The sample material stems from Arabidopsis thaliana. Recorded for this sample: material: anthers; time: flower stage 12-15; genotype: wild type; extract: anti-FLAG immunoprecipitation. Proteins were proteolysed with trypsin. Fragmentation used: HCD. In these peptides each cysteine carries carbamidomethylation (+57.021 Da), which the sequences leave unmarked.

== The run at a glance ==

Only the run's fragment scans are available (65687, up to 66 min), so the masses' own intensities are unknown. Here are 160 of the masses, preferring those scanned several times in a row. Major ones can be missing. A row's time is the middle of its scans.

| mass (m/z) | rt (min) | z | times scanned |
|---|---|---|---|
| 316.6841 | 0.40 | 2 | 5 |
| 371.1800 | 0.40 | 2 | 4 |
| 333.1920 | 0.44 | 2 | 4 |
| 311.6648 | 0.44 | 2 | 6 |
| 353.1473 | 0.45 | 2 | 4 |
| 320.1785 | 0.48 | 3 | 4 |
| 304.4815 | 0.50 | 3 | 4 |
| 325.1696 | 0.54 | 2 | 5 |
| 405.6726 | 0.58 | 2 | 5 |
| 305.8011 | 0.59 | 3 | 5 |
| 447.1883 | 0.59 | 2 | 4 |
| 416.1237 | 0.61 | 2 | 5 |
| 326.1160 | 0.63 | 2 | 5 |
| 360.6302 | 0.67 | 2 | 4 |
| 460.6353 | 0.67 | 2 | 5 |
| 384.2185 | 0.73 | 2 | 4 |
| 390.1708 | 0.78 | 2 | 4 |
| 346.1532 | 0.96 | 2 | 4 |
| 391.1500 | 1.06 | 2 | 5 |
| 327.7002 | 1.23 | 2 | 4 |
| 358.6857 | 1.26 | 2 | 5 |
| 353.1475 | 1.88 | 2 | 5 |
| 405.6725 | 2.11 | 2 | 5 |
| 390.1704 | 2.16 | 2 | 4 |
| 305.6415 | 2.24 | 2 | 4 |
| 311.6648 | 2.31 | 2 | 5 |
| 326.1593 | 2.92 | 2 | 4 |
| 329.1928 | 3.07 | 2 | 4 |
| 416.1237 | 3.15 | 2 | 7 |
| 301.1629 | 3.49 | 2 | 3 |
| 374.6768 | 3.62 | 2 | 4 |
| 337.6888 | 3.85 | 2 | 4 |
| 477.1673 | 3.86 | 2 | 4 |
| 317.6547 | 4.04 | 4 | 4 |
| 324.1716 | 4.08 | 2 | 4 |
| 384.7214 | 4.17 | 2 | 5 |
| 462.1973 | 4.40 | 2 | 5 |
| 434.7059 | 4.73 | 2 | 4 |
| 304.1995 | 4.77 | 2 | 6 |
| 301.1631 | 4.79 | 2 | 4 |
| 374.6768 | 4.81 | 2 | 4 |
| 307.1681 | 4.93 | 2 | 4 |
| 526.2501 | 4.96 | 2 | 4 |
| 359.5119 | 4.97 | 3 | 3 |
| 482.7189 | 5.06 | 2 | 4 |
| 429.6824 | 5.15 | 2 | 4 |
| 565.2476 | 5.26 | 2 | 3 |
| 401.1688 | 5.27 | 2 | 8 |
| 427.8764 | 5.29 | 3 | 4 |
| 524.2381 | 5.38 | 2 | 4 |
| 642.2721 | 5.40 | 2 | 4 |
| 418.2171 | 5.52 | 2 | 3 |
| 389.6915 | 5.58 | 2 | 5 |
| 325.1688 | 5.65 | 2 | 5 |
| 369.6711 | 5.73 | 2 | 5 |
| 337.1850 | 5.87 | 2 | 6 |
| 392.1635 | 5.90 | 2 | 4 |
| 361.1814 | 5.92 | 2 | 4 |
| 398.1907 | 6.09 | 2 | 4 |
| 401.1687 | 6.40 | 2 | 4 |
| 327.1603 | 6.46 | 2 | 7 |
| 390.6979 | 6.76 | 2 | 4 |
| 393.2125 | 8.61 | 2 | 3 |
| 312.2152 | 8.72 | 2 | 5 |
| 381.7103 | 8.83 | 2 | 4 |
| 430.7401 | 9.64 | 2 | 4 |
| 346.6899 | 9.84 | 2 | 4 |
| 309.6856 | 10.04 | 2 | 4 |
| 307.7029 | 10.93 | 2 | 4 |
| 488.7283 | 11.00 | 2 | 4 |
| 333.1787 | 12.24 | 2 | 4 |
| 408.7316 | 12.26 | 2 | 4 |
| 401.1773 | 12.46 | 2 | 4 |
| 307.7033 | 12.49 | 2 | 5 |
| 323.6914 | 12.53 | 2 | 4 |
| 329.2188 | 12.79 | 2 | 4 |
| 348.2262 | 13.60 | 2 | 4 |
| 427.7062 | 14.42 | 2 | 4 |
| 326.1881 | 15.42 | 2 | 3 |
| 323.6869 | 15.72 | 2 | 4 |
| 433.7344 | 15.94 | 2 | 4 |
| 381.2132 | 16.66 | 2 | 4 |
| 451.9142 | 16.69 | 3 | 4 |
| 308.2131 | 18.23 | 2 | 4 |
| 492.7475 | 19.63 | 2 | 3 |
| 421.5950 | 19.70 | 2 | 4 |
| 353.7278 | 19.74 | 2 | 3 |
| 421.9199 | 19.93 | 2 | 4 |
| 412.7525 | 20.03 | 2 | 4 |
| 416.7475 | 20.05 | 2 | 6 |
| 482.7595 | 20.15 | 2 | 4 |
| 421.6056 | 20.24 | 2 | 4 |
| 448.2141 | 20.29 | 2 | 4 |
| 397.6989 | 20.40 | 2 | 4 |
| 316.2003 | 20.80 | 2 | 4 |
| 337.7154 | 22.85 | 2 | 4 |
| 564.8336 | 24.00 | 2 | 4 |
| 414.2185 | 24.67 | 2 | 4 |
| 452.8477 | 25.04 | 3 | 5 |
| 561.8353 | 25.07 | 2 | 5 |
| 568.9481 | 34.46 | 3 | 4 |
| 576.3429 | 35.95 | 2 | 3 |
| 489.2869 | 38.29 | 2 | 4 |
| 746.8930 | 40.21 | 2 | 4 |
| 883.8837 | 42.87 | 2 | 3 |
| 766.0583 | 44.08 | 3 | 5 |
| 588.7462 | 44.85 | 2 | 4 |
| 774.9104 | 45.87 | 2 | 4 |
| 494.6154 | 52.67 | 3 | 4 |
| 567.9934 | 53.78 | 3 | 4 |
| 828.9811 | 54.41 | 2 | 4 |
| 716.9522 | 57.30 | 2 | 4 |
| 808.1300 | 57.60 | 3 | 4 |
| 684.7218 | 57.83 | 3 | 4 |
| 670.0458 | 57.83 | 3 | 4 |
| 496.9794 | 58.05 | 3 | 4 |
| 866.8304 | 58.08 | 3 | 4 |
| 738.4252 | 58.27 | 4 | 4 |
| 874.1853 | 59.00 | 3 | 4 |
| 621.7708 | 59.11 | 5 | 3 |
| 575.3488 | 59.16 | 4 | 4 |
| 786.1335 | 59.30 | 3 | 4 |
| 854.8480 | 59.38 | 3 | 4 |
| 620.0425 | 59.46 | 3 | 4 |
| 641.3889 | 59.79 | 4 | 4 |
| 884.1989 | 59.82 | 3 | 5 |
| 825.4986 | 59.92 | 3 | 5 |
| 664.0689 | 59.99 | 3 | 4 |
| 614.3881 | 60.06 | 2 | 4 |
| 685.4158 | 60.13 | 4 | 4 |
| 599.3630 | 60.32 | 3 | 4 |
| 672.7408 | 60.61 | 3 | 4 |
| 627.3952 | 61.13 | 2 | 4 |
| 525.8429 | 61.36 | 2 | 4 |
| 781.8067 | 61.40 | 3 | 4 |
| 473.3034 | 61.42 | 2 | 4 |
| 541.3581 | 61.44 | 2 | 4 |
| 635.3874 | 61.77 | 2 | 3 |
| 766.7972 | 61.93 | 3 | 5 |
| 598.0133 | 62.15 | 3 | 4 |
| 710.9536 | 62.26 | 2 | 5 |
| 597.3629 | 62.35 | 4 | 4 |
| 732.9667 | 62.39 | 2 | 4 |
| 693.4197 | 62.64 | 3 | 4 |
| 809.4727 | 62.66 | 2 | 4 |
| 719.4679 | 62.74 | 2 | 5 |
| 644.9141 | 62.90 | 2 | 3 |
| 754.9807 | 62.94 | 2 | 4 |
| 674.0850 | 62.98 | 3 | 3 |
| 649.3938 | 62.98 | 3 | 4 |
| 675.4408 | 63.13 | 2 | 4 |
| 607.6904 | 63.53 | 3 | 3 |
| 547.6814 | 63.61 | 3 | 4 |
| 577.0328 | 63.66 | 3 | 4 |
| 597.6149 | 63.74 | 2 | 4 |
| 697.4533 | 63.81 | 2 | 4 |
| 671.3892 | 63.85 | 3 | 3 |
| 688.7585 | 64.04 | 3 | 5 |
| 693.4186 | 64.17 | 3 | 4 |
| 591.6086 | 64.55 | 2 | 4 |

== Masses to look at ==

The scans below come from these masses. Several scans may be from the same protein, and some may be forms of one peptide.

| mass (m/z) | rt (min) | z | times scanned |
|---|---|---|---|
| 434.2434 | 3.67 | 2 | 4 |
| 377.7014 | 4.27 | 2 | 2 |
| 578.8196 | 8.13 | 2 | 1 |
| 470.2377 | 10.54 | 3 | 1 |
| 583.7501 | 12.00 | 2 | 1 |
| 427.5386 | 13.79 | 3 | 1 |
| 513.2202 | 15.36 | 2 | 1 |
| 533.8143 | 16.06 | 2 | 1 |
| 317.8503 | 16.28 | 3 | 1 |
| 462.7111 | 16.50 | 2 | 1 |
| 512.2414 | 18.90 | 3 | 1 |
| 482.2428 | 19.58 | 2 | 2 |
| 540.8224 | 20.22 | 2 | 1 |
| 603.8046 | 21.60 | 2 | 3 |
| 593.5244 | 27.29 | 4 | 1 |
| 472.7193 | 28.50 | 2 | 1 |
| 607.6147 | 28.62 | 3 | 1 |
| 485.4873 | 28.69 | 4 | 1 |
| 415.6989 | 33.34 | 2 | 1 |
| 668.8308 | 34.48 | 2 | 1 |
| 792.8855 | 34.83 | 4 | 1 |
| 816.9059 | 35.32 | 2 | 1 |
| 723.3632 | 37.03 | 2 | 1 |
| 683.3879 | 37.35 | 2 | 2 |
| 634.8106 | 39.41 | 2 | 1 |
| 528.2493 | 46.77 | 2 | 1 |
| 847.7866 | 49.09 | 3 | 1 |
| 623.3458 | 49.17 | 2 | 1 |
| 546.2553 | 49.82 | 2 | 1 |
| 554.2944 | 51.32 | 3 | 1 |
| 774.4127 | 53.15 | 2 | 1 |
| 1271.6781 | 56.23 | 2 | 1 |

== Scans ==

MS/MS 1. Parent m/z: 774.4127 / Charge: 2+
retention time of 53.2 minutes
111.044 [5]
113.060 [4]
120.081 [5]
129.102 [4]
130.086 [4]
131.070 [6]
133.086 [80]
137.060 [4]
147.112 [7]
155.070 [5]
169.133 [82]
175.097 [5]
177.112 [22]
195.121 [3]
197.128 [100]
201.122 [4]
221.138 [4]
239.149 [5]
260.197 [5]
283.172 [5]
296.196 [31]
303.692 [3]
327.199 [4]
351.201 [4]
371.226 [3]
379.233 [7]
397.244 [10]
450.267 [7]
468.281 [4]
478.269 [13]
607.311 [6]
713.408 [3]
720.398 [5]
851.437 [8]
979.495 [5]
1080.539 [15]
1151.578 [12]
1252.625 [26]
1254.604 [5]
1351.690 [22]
Peak annotations:
147.112 → y1 +K
260.197 → y2 +I
478.269 → y4 +SM
607.311 → y5 +E
720.398 → y6 +L
851.437 → y7 +M
979.495 → y8 +Q
1080.539 → y9 +T
1151.578 → y10 +A
1252.625 → y11 +T
1351.690 → y12 +V
197.128 → b2 +PV
296.196 → b3 +V
397.244 → b4 +T
468.281 → b5 +A
129.102 → y1-H2O
130.086 → y1-NH3
379.233 → b4-H2O
450.267 → b5-H2O
169.133 → a2
201.122 → int(VT)
371.226 → int(VVTA)
Leading candidate: PVVTATQMLESMIK
Match probability: 0.99
From: Pyruvate kinase (MAH20.13, Q9FNN1)

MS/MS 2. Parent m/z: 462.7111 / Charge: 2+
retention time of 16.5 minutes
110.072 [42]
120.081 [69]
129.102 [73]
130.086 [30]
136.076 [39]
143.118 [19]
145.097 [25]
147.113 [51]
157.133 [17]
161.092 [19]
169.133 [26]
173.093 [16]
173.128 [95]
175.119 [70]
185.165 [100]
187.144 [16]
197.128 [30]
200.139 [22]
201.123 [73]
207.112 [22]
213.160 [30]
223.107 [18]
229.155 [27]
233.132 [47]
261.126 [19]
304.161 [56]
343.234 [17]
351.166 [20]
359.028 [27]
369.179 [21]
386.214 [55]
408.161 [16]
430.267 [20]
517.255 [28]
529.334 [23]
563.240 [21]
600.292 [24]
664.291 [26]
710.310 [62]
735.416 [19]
Peak annotations:
175.119 → y1 +R
386.214 → y4 +PGG
517.255 → y5 +M
664.291 → y6 +M[+15.9949]
261.126 → b2 +M[+15.9949]L
408.161 → b3 +M[+15.9949]
600.292 → y6-CH4SO
197.128 → b2-CH4SO
233.132 → a2
Leading candidate: M[+15.9949]LM[+15.9949]MPGGR
Match probability: 0.98
From: Trifunctional UDP-glucose 4,6-dehydratase/UDP-4-keto-6-deoxy-D-glucose 3,5-epimerase/UDP-4-keto-L-rhamnose-reductase RHM1 (RHM1, Q9SYM5) (or a close relative)

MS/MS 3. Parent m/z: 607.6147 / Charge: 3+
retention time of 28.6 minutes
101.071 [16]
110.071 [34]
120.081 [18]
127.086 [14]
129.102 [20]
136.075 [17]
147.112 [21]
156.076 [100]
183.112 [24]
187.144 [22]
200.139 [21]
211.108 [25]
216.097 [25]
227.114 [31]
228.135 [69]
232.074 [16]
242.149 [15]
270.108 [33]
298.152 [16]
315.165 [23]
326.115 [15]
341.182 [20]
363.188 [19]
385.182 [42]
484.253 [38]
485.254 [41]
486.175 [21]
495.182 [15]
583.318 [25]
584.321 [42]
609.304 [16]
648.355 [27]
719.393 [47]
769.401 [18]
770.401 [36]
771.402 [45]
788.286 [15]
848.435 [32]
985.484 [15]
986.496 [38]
Peak annotations:
147.112 → y1 +K
363.188 → y3 +SE
648.355 → y6 +ATL
719.393 → y7 +A
788.286 → b7
495.182 → b9^2 +NS
129.102 → y1-H2O
486.175 → b9-H2O^2
110.071 → imm. H
120.081 → imm. F
Leading candidate: HFDGSEDNSLAATLSEK
Match probability: 0.90
From: Trifunctional UDP-glucose 4,6-dehydratase/UDP-4-keto-6-deoxy-D-glucose 3,5-epimerase/UDP-4-keto-L-rhamnose-reductase RHM1 (RHM1, Q9SYM5)

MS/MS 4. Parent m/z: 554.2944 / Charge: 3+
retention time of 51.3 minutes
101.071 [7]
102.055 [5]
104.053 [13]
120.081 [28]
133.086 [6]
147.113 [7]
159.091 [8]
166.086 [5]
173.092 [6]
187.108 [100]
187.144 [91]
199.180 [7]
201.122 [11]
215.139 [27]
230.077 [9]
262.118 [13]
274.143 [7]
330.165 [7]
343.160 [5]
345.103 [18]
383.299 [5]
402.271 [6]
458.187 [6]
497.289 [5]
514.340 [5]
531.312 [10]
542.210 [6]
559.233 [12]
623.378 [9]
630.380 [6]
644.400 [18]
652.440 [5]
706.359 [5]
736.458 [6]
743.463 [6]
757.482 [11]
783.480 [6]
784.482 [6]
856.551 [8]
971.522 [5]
Peak annotations:
147.113 → y1 +K
402.271 → y4 +AAL
531.312 → y5 +E
644.400 → y6 +I
757.482 → y7 +I
856.551 → y8 +V
173.092 → b2 +AT
102.055 → imm. E
Leading candidate: ATDSEATEVIIEAALK
Match probability: 0.90
From: Pyruvate kinase (MAH20.13, Q9FNN1)

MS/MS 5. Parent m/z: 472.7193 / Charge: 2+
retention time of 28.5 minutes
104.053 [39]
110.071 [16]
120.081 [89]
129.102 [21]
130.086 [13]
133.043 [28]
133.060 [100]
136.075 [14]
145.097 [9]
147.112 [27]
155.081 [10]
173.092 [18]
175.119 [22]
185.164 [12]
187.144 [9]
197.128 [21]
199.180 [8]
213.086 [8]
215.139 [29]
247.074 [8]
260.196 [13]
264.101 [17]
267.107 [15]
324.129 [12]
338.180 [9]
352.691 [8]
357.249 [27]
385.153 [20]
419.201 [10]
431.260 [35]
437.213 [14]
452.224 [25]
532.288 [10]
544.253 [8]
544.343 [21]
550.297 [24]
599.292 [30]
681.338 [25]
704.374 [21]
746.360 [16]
Peak annotations:
133.060 → y1 +N
264.101 → y2 +M
267.107 → b2 +EH
324.129 → b3 +G
437.213 → b4 +L
550.297 → b5 +L
681.338 → b6 +M
247.074 → y2-NH3
419.201 → b4-H2O
532.288 → b5-H2O
104.053 → imm. M
110.071 → imm. H
Leading candidate: EHGLLMMN
Match probability: 0.99
From: Trifunctional UDP-glucose 4,6-dehydratase/UDP-4-keto-6-deoxy-D-glucose 3,5-epimerase/UDP-4-keto-L-rhamnose-reductase RHM1 (RHM1, Q9SYM5)

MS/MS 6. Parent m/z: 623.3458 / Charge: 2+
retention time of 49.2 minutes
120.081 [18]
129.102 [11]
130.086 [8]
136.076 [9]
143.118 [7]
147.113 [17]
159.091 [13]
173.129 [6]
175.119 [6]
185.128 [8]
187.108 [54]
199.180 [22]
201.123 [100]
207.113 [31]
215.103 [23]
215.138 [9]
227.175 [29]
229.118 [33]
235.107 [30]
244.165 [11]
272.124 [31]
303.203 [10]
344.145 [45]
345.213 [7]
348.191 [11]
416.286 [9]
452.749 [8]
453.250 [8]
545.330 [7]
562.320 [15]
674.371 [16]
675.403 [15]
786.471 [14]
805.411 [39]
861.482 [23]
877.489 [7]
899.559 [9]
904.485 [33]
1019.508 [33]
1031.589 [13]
Peak annotations:
147.113 → y1 +K
562.320 → y5
675.403 → y6 +L
861.482 → y7 +W
1031.589 → y9 +GL
215.103 → b2 +DV
272.124 → b3 +G
129.102 → y1-H2O
130.086 → y1-NH3
187.108 → a2
159.091 → imm. W
Leading candidate: DVGLWLSQSIK
Match probability: 0.99
From: ATP-dependent 6-phosphofructokinase 7 (PFK7, Q9C5J7) (or a close relative)
Looks chimeric with: DLDVMEELGVK [z=2] - b2 229.118, y3 303.203, b3 344.145, y4 416.286, y5 545.330, y6 674.371, y7 805.411, y8 904.485, y9 1019.508

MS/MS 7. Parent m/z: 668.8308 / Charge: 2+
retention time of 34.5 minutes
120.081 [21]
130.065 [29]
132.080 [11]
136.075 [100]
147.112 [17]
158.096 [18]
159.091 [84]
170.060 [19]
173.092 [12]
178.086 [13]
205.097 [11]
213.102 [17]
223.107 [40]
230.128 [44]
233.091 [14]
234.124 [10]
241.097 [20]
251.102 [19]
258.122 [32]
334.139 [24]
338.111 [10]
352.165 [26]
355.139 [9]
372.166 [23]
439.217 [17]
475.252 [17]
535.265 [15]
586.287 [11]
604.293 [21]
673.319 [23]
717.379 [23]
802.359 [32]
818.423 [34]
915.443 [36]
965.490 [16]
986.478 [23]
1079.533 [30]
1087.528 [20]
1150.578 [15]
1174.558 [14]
Peak annotations:
147.112 → y1 +K
475.252 → y4 +EQA
604.293 → y5 +E
717.379 → y6 +L
818.423 → y7 +T
965.490 → y8 +F
1079.533 → y9 +N
1150.578 → y10 +A
258.122 → b2 +WA
372.166 → b3 +N
586.287 → y5-H2O
355.139 → b3-NH3
230.128 → a2
120.081 → imm. F
159.091 → imm. W
Leading candidate: WANFTLEEQAK
Match probability: 0.99
From: Trifunctional UDP-glucose 4,6-dehydratase/UDP-4-keto-6-deoxy-D-glucose 3,5-epimerase/UDP-4-keto-L-rhamnose-reductase RHM1 (RHM1, Q9SYM5)

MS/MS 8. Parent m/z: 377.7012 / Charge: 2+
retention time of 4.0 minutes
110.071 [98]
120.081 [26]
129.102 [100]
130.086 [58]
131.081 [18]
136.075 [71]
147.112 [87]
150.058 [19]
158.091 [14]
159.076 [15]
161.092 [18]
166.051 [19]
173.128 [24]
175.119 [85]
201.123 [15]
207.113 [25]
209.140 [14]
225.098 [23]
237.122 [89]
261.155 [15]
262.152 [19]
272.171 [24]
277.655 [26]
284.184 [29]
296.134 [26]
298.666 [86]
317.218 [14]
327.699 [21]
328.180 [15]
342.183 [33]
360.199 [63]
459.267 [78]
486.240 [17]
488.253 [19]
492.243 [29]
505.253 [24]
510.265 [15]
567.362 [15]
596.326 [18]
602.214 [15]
Peak annotations:
175.119 → y1 +R
360.199 → y3 +AN
459.267 → y4 +V
596.326 → y5 +H
298.666 → y5^2
342.183 → y6^2 +S
159.076 → b2 +AS
296.134 → b3 +H
158.091 → y1-NH3
131.081 → a2
110.071 → imm. H
Leading candidate: ASHVANR
Match probability: 0.95
From: Trifunctional UDP-glucose 4,6-dehydratase/UDP-4-keto-6-deoxy-D-glucose 3,5-epimerase/UDP-4-keto-L-rhamnose-reductase RHM1 (RHM1, Q9SYM5) (or a close relative)

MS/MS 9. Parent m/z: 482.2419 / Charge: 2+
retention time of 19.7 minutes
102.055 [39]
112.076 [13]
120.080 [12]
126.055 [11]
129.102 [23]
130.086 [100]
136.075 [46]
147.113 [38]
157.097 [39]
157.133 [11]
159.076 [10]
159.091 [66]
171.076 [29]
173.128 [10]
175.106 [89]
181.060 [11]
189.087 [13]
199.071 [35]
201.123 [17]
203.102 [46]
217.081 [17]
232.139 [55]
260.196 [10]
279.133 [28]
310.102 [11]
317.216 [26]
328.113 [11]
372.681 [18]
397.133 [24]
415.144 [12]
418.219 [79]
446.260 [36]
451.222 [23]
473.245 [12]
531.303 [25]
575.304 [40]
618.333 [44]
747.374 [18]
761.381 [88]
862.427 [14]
Peak annotations:
147.113 → y1 +K
260.196 → y2 +L
317.216 → y3 +G
446.260 → y4 +E
575.304 → y5 +E
761.381 → y6 +W
862.427 → y7 +T
203.102 → b2 +TT
129.102 → y1-H2O
130.086 → y1-NH3
372.681 → y6-NH3^2
175.106 → a2
102.055 → imm. E
159.091 → imm. W
Leading candidate: TTWEEGLK
Match probability: 0.99
From: Trifunctional UDP-glucose 4,6-dehydratase/UDP-4-keto-6-deoxy-D-glucose 3,5-epimerase/UDP-4-keto-L-rhamnose-reductase RHM1 (RHM1, Q9SYM5)

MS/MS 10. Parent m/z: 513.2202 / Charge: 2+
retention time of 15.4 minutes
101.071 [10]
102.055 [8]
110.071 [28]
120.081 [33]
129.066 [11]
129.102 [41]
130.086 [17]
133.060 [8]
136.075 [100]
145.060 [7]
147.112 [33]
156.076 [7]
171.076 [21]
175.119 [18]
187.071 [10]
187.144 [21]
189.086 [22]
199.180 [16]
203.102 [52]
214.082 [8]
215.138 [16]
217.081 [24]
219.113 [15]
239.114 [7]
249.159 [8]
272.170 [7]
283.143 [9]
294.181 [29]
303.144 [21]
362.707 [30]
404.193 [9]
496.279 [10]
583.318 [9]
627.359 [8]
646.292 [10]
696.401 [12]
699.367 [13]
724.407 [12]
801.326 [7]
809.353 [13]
Peak annotations:
303.144 → y2 +HF
404.193 → y3 +T
646.292 → y5 +NQ
809.353 → y6 +Y
217.081 → b2 +TD
189.086 → a2
101.071 → imm. Q
110.071 → imm. H
120.081 → imm. F
136.075 → imm. Y
Leading candidate: TDYNQTHF
Match probability: 0.60
From: Magnesium-protoporphyrin IX monomethyl ester [oxidative] cyclase, chloroplastic (CRD1, Q9M591), if the peptide is right

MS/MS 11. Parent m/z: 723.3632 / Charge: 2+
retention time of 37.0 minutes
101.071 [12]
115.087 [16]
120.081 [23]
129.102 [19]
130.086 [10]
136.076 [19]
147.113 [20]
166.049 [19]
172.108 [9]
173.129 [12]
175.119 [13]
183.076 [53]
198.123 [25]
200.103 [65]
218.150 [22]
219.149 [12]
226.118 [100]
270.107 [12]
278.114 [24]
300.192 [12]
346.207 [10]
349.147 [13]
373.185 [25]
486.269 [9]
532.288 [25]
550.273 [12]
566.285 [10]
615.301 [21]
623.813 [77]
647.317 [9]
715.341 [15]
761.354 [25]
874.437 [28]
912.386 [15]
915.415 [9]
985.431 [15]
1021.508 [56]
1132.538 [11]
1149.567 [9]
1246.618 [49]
Peak annotations:
147.113 → y1 +K
218.150 → y2 +A
346.207 → y3 +Q
532.288 → y4 +W
647.317 → y5 +D
761.354 → y6 +N
874.437 → y7 +L
1021.508 → y8 +F
1149.567 → y9 +Q
1246.618 → y10 +P
623.813 → y10^2
200.103 → b2 +AQ
129.102 → y1-H2O
130.086 → y1-NH3
1132.538 → y9-NH3
566.285 → y9-H2O^2
615.301 → y10-NH3^2
183.076 → b2-NH3
172.108 → a2
198.123 → int(QP-CO)
226.118 → int(QP)
373.185 → int(PQF)
486.269 → int(PQFL)
715.341 → int(PQFLND)
101.071 → imm. Q
120.081 → imm. F
Leading candidate: AQPQFLNDWQAK
Match probability: 0.99
From: Magnesium-protoporphyrin IX monomethyl ester [oxidative] cyclase, chloroplastic (CRD1, Q9M591)

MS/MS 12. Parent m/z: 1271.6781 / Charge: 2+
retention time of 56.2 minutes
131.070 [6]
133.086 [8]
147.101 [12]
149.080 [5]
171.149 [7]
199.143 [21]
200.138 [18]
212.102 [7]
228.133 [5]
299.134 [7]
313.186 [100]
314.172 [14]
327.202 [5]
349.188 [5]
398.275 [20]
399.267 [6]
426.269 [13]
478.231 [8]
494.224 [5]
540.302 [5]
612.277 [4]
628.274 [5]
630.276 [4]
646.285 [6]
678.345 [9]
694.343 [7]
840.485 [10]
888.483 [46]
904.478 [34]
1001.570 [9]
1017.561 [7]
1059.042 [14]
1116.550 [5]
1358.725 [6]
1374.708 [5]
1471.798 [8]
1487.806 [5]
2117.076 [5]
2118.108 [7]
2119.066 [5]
Peak annotations:
349.188 → y3 +MAK
478.231 → y4 +E
678.345 → y6 +SI
888.483 → y8 +PI
1001.570 → y9 +L
1358.725 → y12 +DEL
1471.798 → y13 +L
2117.076 → y19
1059.042 → y19^2
199.143 → b2 +VV
313.186 → b3 +N
426.269 → b4 +I
200.138 → y2-H2O
171.149 → a2
398.275 → a4
212.102 → int(PN)
228.133 → int(NI)
299.134 → int(PNS)
327.202 → int(VNI)
540.302 → int(PISIE)
646.285 → int(PNSM[+15.9949]TV)
Leading candidate: VVNIPNSM[+15.9949]TVLDELLPISIEMAK
Match probability: 0.90
From: Trifunctional UDP-glucose 4,6-dehydratase/UDP-4-keto-6-deoxy-D-glucose 3,5-epimerase/UDP-4-keto-L-rhamnose-reductase RHM1 (RHM1, Q9SYM5)

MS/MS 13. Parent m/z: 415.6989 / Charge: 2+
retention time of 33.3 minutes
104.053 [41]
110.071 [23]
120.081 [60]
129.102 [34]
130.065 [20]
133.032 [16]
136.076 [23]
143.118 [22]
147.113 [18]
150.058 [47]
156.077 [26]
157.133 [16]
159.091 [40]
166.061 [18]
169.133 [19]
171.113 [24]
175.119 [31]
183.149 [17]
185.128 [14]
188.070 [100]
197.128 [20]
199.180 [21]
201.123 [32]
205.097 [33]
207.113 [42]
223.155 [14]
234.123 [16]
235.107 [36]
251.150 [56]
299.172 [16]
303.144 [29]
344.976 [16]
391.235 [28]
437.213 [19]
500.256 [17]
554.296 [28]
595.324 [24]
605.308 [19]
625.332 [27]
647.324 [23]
Peak annotations: no ion series assigned
Leading candidate: no confident match

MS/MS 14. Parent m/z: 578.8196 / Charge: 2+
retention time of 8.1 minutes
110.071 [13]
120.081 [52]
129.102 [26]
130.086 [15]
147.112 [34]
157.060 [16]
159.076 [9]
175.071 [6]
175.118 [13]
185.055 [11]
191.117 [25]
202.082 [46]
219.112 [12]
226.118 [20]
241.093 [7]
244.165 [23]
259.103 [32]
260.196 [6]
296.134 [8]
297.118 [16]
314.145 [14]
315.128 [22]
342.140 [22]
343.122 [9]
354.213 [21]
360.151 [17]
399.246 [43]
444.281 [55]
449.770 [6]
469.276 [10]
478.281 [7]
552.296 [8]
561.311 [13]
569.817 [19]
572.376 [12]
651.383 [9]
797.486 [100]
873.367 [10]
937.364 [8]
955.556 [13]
Peak annotations:
147.112 → y1 +K
260.196 → y2 +L
444.281 → y4 +PS
572.376 → y5 +K
797.486 → y7 +PQ
399.246 → y7^2
449.770 → y8^2 +T
955.556 → y9 +G
478.281 → y9^2
202.082 → b2 +SN
259.103 → b3 +G
360.151 → b4 +T
129.102 → y1-H2O
130.086 → y1-NH3
469.276 → y9-H2O^2
185.055 → b2-NH3
241.093 → b3-H2O
342.140 → b4-H2O
343.122 → b4-NH3
569.817 → precursor-H2O^2
159.076 → int(GT)
226.118 → int(PQ)
354.213 → int(PQK)
651.383 → int(PQKPSL)
Leading candidate: SNGTPQKPSLK
Match probability: 0.99
From: Trifunctional UDP-glucose 4,6-dehydratase/UDP-4-keto-6-deoxy-D-glucose 3,5-epimerase/UDP-4-keto-L-rhamnose-reductase RHM1 (RHM1, Q9SYM5)

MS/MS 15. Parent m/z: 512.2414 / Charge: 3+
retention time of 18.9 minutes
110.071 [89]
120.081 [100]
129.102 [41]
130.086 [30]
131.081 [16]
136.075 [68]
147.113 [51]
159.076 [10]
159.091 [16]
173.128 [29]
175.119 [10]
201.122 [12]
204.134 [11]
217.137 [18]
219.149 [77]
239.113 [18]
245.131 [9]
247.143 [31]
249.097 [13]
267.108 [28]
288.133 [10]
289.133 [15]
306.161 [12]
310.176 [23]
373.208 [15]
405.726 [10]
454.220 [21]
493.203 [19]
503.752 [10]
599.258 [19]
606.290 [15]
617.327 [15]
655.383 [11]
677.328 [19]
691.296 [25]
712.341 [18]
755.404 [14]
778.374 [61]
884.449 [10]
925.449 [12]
Peak annotations:
147.113 → y1 +K
373.208 → y3 +PE
129.102 → y1-H2O
130.086 → y1-NH3
110.071 → imm. H
120.081 → imm. F
136.075 → imm. Y
Leading candidate: QYFVHADDSVPEK
Match probability: 0.60
Runners-up: EVEKGEYNEFYK, probability 0.10
From: ATP-dependent 6-phosphofructokinase 7 (PFK7, Q9C5J7), if the peptide is right

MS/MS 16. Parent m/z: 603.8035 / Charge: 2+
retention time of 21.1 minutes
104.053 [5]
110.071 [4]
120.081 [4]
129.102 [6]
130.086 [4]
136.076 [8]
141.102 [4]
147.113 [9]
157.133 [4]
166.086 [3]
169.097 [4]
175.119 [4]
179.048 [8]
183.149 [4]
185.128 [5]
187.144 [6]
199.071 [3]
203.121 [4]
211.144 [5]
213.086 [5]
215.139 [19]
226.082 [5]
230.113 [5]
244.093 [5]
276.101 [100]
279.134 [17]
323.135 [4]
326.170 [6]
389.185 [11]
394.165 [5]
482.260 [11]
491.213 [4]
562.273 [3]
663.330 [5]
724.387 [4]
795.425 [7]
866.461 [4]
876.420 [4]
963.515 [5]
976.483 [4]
Peak annotations:
147.113 → y1 +K
724.387 → y6
795.425 → y7 +A
866.461 → y8 +A
963.515 → y9 +P
482.260 → y9^2
244.093 → b2 +EN
129.102 → y1-H2O
130.086 → y1-NH3
226.082 → b2-H2O
323.135 → b3-H2O
136.076 → imm. Y
Leading candidate: ENPAAYETAIK
Match probability: 0.99
From: Chorismate mutase 3, chloroplastic (CM3, Q9C544)

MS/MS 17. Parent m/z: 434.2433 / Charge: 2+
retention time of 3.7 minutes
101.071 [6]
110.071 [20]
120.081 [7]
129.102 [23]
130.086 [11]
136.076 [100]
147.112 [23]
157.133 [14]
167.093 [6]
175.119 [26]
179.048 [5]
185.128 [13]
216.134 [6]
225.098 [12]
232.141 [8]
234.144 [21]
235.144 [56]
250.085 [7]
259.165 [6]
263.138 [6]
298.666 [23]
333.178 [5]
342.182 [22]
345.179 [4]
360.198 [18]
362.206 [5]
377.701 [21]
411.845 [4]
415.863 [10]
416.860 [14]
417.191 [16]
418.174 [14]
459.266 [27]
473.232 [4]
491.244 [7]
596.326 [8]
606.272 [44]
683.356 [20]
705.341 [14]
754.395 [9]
Compared with scan 8, the neutral mass is about 113.08 Da heavier. Recurring here: scan 8's y1, y3, y4, y5, y5^2 and y6^2.
Peak annotations:
175.119 → y1 +R
360.198 → y3 +AN
459.266 → y4 +V
596.326 → y5 +H
298.666 → y5^2
683.356 → y6 +S
342.182 → y6^2
754.395 → y7 +A
377.701 → y7^2
185.128 → b2 +IA
333.178 → y6-H2O^2
157.133 → a2
110.071 → imm. H
Leading candidate: IASHVANR
Match probability: 0.99
From: Trifunctional UDP-glucose 4,6-dehydratase/UDP-4-keto-6-deoxy-D-glucose 3,5-epimerase/UDP-4-keto-L-rhamnose-reductase RHM1 (RHM1, Q9SYM5) (or a close relative)

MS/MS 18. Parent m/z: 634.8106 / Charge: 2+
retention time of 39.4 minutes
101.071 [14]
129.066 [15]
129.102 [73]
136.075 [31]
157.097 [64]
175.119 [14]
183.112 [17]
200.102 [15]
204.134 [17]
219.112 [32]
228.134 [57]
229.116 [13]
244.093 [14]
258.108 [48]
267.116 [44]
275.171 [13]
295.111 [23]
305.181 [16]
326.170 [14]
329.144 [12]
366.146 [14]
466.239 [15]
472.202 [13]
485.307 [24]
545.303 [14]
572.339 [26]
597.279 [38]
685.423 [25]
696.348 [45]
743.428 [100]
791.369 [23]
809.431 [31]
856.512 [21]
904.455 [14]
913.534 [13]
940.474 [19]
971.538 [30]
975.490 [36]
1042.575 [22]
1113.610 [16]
Peak annotations:
175.119 → y1 +R
466.239 → y4 +AYG
597.279 → y5 +M
696.348 → y6 +V
809.431 → y7 +L
940.474 → y8 +M
129.066 → b2 +AG
200.102 → b3 +A
329.144 → b4 +E
101.071 → a2
258.108 → int(GAE)
366.146 → int(MAY)
136.075 → imm. Y
Leading candidate: AGAEMLVMAYGR
Match probability: 0.99
From: Trifunctional UDP-glucose 4,6-dehydratase/UDP-4-keto-6-deoxy-D-glucose 3,5-epimerase/UDP-4-keto-L-rhamnose-reductase RHM1 (RHM1, Q9SYM5) (or a close relative)
Looks chimeric with: LDQDILSPLAGK [z=2] - y2 204.134, b2 229.116, y3 275.171, b4 472.202, y5 485.307, y6 572.339, y7 685.423, y9 913.534

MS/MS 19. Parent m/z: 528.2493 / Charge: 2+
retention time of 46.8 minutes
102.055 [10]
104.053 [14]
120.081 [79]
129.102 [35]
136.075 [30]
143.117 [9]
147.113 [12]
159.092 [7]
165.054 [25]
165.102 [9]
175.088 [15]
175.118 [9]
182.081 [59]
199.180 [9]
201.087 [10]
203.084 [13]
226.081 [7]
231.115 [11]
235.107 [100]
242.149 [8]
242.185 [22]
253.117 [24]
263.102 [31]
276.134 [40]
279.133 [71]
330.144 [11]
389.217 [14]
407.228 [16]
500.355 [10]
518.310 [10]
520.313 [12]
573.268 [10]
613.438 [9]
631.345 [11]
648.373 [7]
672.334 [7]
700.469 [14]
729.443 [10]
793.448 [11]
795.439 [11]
Peak annotations:
182.081 → y1 +Y
253.117 → y2 +A
573.268 → b6
672.334 → b7 +V
235.107 → y2-H2O
102.055 → imm. E
104.053 → imm. M
136.075 → imm. Y
Leading candidate: AGAEMLVMAY
Match probability: 0.85
From: Trifunctional UDP-glucose 4,6-dehydratase/UDP-4-keto-6-deoxy-D-glucose 3,5-epimerase/UDP-4-keto-L-rhamnose-reductase RHM1 (RHM1, Q9SYM5) (or a close relative)

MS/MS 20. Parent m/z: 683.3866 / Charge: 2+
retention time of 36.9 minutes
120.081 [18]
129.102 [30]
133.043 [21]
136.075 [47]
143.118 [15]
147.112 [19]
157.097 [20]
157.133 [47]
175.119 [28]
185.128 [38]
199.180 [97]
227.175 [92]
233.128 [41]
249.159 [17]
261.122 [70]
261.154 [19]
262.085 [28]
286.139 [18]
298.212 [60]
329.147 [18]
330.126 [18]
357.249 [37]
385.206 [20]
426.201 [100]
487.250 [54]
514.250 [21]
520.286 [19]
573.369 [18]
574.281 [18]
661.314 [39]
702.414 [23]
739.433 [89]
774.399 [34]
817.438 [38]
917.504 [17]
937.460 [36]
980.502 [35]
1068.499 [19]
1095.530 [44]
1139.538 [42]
Peak annotations:
147.112 → y1 +K
357.249 → y3 +PL
739.433 → y7
185.128 → b2 +AL
514.250 → b5 +EEA
129.102 → y1-H2O
157.133 → a2
Leading candidate: ALEEAIPVGEPLK
Match probability: 0.90
From: Heterodimeric geranylgeranyl pyrophosphate synthase large subunit 2 (GGPPS2, O04046)
Looks chimeric with: LLAMYLSSPENK [z=2] - b2 227.175, y2 261.154, b3 298.212, y4 487.250, y5 574.281, y6 661.314, y7 774.399, y8 937.460, y9 1068.499, y10 1139.538

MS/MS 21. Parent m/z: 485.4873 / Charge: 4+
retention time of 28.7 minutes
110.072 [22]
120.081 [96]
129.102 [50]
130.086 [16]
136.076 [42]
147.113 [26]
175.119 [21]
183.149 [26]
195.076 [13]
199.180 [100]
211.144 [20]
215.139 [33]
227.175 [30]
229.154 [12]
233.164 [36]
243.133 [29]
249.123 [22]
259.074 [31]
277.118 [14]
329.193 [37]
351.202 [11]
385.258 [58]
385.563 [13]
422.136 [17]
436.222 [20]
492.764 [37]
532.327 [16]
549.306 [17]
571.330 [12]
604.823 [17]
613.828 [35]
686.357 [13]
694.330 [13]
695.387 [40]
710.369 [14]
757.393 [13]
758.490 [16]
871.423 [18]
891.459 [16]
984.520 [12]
Peak annotations:
147.113 → y1 +K
351.202 → y3 +GF
891.459 → y9
129.102 → y1-H2O
130.086 → y1-NH3
233.164 → a2
110.072 → imm. H
120.081 → imm. F
136.076 → imm. Y
Leading candidate: IFEYDDKHPEGSGIGFK
Match probability: 0.60
From: Trifunctional UDP-glucose 4,6-dehydratase/UDP-4-keto-6-deoxy-D-glucose 3,5-epimerase/UDP-4-keto-L-rhamnose-reductase RHM1 (RHM1, Q9SYM5), if the peptide is right

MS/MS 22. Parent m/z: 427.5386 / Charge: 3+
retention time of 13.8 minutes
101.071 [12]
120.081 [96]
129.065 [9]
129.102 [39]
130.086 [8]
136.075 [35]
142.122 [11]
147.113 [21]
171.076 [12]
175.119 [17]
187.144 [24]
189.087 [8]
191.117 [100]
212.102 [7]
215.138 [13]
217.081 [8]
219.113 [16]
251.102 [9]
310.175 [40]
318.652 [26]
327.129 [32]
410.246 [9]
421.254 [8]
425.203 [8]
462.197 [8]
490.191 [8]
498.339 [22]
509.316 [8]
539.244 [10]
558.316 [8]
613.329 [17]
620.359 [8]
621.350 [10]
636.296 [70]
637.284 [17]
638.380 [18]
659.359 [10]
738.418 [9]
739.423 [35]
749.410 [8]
Peak annotations:
175.119 → y1 +R
421.254 → y3 +FV
558.316 → y4 +H
659.359 → y5 +T
217.081 → b2 +TD
189.087 → a2
101.071 → imm. Q
120.081 → imm. F
136.075 → imm. Y
Leading candidate: TDYNQTHFVR
Match probability: 0.99
From: Magnesium-protoporphyrin IX monomethyl ester [oxidative] cyclase, chloroplastic (CRD1, Q9M591)

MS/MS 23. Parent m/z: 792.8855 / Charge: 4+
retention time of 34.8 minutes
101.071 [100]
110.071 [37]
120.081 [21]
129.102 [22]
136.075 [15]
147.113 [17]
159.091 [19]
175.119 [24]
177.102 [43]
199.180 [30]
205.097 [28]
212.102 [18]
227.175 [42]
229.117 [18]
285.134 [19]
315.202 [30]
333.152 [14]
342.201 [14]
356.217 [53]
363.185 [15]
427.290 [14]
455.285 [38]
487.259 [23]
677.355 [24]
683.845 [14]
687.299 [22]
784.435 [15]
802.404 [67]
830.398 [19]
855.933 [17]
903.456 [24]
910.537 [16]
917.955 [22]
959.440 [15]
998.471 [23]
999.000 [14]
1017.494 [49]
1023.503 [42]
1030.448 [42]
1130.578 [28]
Peak annotations:
175.119 → y1 +R
487.259 → y4 +PSQ
683.845 → y12^2
855.933 → y15^2 +SEK
285.134 → b2 +HF
903.456 → y16-H2O^2
101.071 → imm. Q
110.071 → imm. H
120.081 → imm. F
Leading candidate: HFDGSEDNSLAATLSEKPSQTHMVVPSQR
Match probability: 0.60
From: Trifunctional UDP-glucose 4,6-dehydratase/UDP-4-keto-6-deoxy-D-glucose 3,5-epimerase/UDP-4-keto-L-rhamnose-reductase RHM1 (RHM1, Q9SYM5), if the peptide is right

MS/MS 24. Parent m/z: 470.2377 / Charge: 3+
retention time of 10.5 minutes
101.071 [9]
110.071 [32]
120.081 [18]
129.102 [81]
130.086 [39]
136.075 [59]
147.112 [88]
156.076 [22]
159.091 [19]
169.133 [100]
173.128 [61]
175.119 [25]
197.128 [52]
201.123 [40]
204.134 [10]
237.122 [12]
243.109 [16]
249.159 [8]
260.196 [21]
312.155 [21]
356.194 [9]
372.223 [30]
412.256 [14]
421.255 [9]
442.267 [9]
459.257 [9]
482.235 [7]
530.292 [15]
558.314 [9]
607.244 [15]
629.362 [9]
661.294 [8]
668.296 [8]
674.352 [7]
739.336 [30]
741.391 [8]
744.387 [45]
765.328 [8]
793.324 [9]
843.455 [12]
Peak annotations: no ion series assigned
Leading candidate: no reliable match

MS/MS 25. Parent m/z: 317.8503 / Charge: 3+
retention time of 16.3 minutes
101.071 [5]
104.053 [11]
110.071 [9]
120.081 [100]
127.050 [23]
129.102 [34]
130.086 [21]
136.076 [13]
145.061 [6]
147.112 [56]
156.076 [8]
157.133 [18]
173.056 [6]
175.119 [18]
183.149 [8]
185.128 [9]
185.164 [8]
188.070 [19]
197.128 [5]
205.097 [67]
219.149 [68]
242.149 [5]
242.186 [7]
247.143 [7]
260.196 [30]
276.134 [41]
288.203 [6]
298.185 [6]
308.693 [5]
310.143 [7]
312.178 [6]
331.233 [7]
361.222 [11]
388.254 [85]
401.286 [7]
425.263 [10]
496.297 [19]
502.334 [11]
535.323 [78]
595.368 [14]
Peak annotations:
175.119 → y1 +R
312.178 → y2 +H
425.263 → y3 +L
496.297 → y4 +A
595.368 → y5 +V
298.185 → y5^2
173.056 → b2 +GD
145.061 → a2
110.071 → imm. H
Leading candidate: GDAIVALHR
Match probability: 0.90
From: Pyruvate kinase (MAH20.13, Q9FNN1)

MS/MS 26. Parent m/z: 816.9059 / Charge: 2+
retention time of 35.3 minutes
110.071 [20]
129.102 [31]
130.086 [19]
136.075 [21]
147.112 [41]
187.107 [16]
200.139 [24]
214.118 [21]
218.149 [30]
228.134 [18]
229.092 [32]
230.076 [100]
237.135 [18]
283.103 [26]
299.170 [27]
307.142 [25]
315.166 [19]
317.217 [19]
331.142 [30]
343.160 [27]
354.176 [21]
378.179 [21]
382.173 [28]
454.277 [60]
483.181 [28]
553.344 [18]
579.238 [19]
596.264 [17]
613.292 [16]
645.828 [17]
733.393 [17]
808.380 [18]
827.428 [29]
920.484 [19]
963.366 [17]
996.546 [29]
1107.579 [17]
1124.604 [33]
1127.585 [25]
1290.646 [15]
Peak annotations:
147.112 → y1 +K
307.142 → y2 +C
378.179 → y3 +A
733.393 → y6 +LLE
1127.585 → y10
1290.646 → y11 +Y
645.828 → y11^2
230.076 → b2 +NN[+0.9840]
343.160 → b3 +I
129.102 → y1-H2O
130.086 → y1-NH3
315.166 → a3
110.071 → imm. H
136.075 → imm. Y
Leading candidate: NN[+0.9840]IYGTHVLLEACK
Match probability: 0.50
Runners-up: N[+0.9840]NIYGTHVLLEACK, probability 0.45
From: Trifunctional UDP-glucose 4,6-dehydratase/UDP-4-keto-6-deoxy-D-glucose 3,5-epimerase/UDP-4-keto-L-rhamnose-reductase RHM1 (RHM1, Q9SYM5) (or a close relative)

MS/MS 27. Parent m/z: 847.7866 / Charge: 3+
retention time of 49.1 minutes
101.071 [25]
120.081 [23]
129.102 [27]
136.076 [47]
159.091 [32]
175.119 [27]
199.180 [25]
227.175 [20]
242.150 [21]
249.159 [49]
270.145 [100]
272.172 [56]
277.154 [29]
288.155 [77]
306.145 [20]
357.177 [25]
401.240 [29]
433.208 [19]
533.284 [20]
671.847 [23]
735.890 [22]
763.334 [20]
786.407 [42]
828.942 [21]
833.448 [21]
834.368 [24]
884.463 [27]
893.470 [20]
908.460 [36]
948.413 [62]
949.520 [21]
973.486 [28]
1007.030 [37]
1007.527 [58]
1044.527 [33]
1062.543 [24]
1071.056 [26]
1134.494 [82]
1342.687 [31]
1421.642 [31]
Peak annotations:
175.119 → y1 +R
908.460 → y9
1007.527 → y10 +V
1342.687 → y13 +PTH
671.847 → y13^2
735.890 → y14^2 +K
828.942 → y16^2 +SV
949.520 → y18^2 +IQ
1007.030 → y19^2 +D
1071.056 → y20^2 +Q
288.155 → b3 +SSL
401.240 → b4 +L
884.463 → y17-NH3^2
1062.543 → y20-NH3^2
270.145 → b3-H2O
199.180 → int(LL-CO)
227.175 → int(LL)
242.150 → int(LQ)
357.177 → int(LQD)
101.071 → imm. Q
120.081 → imm. F
Leading candidate: SSLLQDIQSVKPTHVFNSAGVTGR
Match probability: 0.90
From: Trifunctional UDP-glucose 4,6-dehydratase/UDP-4-keto-6-deoxy-D-glucose 3,5-epimerase/UDP-4-keto-L-rhamnose-reductase RHM1 (RHM1, Q9SYM5)

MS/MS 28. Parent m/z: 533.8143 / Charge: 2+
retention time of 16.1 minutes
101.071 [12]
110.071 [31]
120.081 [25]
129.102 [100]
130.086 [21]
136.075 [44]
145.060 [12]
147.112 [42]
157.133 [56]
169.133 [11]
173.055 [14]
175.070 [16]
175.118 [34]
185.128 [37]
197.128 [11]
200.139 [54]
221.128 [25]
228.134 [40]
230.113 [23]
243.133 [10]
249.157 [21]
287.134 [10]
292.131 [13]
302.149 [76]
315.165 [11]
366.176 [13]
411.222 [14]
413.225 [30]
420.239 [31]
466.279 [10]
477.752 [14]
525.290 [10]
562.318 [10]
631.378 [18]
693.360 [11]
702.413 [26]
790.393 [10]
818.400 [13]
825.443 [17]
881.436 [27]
Peak annotations:
287.134 → y3 +PGN
315.165 → y6^2 +DVK
825.443 → y8 +PV
413.225 → y8^2
173.055 → y2-NH3
Leading candidate: KLPVDVKPGN
Match probability: 0.35
From: a variant or close relative of Pyruvate kinase (MAH20.13, Q9FNN1), if the peptide is right

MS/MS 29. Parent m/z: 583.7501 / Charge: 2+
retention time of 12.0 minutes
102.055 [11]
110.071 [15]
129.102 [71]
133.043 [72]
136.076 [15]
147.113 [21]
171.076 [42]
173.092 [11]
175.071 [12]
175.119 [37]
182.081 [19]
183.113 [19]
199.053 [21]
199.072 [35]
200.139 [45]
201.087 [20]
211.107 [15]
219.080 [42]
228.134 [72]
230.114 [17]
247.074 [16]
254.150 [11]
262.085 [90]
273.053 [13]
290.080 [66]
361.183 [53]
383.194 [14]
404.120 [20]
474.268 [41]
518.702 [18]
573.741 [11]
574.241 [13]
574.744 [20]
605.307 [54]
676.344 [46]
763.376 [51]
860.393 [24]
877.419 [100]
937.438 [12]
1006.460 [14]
Peak annotations:
175.119 → y1 +R
361.183 → y3 +GE
474.268 → y4 +L
605.307 → y5 +M
676.344 → y6 +A
763.376 → y7 +S
877.419 → y8 +N
1006.460 → y9 +E
290.080 → b2 +CE
404.120 → b3 +N
860.393 → y8-NH3
133.043 → a1
262.085 → a2
574.744 → precursor-H2O^2
102.055 → imm. E
Leading candidate: CENSAMLGER
Match probability: 0.99
From: Pyruvate kinase (MAH20.13, Q9FNN1)

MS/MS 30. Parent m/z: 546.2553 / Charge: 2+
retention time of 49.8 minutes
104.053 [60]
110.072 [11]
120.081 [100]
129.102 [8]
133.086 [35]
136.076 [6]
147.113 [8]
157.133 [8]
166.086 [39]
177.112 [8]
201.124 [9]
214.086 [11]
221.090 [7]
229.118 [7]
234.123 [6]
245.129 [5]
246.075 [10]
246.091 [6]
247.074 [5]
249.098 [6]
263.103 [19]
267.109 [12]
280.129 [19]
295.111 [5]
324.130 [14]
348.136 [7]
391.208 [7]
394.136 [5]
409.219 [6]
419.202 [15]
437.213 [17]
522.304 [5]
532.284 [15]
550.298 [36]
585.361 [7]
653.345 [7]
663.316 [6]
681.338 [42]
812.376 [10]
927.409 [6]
Relative to scan 5, this peptide measures about 147.07 Da heavier. Shared peaks include that scan's b2, b3, b4, b5 and b6. Shifted by that mass: that scan's y1 to 280.129 (y2 here).
Peak annotations:
166.086 → y1 +F
280.129 → y2 +N
267.109 → b2 +EH
324.130 → b3 +G
437.213 → b4 +L
550.298 → b5 +L
681.338 → b6 +M
812.376 → b7 +M
263.103 → y2-NH3
249.098 → b2-H2O
419.202 → b4-H2O
532.284 → b5-H2O
409.219 → a4
522.304 → a5
653.345 → a6
246.091 → int(MN)
104.053 → imm. M
110.072 → imm. H
120.081 → imm. F
Leading candidate: EHGLLMMNF
Match probability: 0.99
From: Trifunctional UDP-glucose 4,6-dehydratase/UDP-4-keto-6-deoxy-D-glucose 3,5-epimerase/UDP-4-keto-L-rhamnose-reductase RHM1 (RHM1, Q9SYM5)

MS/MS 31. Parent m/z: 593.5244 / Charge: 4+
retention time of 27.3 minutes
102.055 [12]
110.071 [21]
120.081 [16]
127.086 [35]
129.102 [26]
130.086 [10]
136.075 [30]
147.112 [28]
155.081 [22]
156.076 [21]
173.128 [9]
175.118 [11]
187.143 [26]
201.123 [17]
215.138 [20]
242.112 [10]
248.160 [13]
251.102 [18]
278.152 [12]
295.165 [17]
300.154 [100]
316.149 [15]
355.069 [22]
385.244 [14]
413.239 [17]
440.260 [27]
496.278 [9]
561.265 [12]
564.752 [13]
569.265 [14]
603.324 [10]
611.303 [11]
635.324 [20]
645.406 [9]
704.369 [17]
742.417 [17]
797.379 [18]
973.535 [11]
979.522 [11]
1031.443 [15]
Peak annotations:
156.076 → y1 +H
569.265 → y5
635.324 → y12^2
102.055 → imm. E
110.071 → imm. H
120.081 → imm. F
Leading candidate: HFDGSEDNSLAATLSEKPSQTH
Match probability: 0.30
Runners-up: SLFKEVDSDEEFYM[+15.9949]ISGETK at M+1, probability 0.10
From: Trifunctional UDP-glucose 4,6-dehydratase/UDP-4-keto-6-deoxy-D-glucose 3,5-epimerase/UDP-4-keto-L-rhamnose-reductase RHM1 (RHM1, Q9SYM5), if the peptide is right

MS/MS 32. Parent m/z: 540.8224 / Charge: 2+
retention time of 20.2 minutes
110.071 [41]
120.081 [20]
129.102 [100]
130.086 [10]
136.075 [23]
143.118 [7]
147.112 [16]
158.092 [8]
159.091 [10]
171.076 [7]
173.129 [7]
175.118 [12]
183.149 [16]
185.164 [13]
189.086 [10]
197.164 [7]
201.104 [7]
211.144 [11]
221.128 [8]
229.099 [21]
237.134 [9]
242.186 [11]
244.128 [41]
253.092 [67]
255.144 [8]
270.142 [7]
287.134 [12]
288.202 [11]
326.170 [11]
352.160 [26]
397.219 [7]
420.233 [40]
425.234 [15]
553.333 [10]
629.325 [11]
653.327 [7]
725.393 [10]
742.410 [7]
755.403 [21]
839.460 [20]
Peak annotations:
287.134 → y3 +PGN
629.325 → y6 +DVK
742.410 → y7 +L
839.460 → y8 +P
420.233 → y8^2
242.186 → b2 +KL
397.219 → y4-H2O
Leading candidate: KLPLDVKPGN
Match probability: 0.70
From: Pyruvate kinase (MAH20.13, Q9FNN1), if the peptide is right

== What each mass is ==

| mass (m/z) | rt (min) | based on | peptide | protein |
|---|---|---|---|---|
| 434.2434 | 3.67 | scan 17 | IASHVANR | RHM1 (or a close relative) |
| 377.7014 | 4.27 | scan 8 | ASHVANR | RHM1 (or a close relative) |
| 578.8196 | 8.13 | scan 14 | SNGTPQKPSLK | RHM1 |
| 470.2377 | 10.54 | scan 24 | unknown | - |
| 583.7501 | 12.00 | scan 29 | CENSAMLGER | MAH20.13 |
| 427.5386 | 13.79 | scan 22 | TDYNQTHFVR | CRD1 |
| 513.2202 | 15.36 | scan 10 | TDYNQTHF (uncertain) | CRD1, if the peptide is right |
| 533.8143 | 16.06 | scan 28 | KLPVDVKPGN (only a guess) | a variant or close relative of MAH20.13, if the peptide is right |
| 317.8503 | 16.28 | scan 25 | GDAIVALHR | MAH20.13 |
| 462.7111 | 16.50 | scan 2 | M[+15.9949]LM[+15.9949]MPGGR | RHM1 (or a close relative) |
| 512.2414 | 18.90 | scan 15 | QYFVHADDSVPEK (uncertain) | PFK7, if the peptide is right |
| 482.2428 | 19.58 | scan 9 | TTWEEGLK | RHM1 |
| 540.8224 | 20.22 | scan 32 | KLPLDVKPGN (uncertain) | MAH20.13, if the peptide is right |
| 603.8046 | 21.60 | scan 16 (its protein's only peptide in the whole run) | ENPAAYETAIK | CM3 (rests on one peptide) |
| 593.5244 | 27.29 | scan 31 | HFDGSEDNSLAATLSEKPSQTH (only a guess) | RHM1, if the peptide is right |
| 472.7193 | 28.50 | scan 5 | EHGLLMMN | RHM1 |
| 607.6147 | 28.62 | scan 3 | HFDGSEDNSLAATLSEK | RHM1 |
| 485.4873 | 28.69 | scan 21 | IFEYDDKHPEGSGIGFK (uncertain) | RHM1, if the peptide is right |
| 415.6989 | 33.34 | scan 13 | unknown | - |
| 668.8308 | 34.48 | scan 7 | WANFTLEEQAK | RHM1 |
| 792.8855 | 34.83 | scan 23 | HFDGSEDNSLAATLSEKPSQTHMVVPSQR (uncertain) | RHM1, if the peptide is right |
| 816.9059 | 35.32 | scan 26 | NN[+0.9840]IYGTHVLLEACK (site uncertain) | RHM1 (or a close relative) |
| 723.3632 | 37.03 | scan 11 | AQPQFLNDWQAK | CRD1 |
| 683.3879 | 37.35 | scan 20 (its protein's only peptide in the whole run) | ALEEAIPVGEPLK | GGPPS2 (rests on one peptide) |
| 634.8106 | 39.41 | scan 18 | AGAEMLVMAYGR | RHM1 (or a close relative) |
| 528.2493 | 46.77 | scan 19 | AGAEMLVMAY | RHM1 (or a close relative) |
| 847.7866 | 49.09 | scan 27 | SSLLQDIQSVKPTHVFNSAGVTGR | RHM1 |
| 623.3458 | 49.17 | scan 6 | DVGLWLSQSIK | PFK7 (or a close relative) |
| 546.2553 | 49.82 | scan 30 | EHGLLMMNF | RHM1 |
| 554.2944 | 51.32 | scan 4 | ATDSEATEVIIEAALK | MAH20.13 |
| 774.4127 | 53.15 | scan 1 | PVVTATQMLESMIK | MAH20.13 |
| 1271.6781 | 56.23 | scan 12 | VVNIPNSM[+15.9949]TVLDELLPISIEMAK | RHM1 |

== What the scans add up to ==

- Scans 1, 4, 25 and 29: 4 peptides of Pyruvate kinase (MAH20.13, Q9FNN1). These scans cover residues 166-175, 293-306, 463-478 and 489-497 of its 510 residues. Scans 28 and 32 may belong here too.
- Scans 2, 3, 5, 7, 8, 9, 12, 14, 17, 18, 19, 26, 27 and 30: 14 peptides of Trifunctional UDP-glucose 4,6-dehydratase/UDP-4-keto-6-deoxy-D-glucose 3,5-epimerase/UDP-4-keto-L-rhamnose-reductase RHM1 (RHM1, Q9SYM5). These scans cover residues 18-25, 106-119, 164-175, 306-313, 339-363, 376-386, 422-445, 475-483, 562-584 and 618-628 of its 669 residues. 6 of the peptides could also come from a close relative. Scans 21, 23 and 31 may belong here too.
- Scans 11 and 22: 2 peptides of Magnesium-protoporphyrin IX monomethyl ester [oxidative] cyclase, chloroplastic (CRD1, Q9M591). These scans cover residues 104-113 and 269-280 of its 409 residues. Scan 10 may belong here too.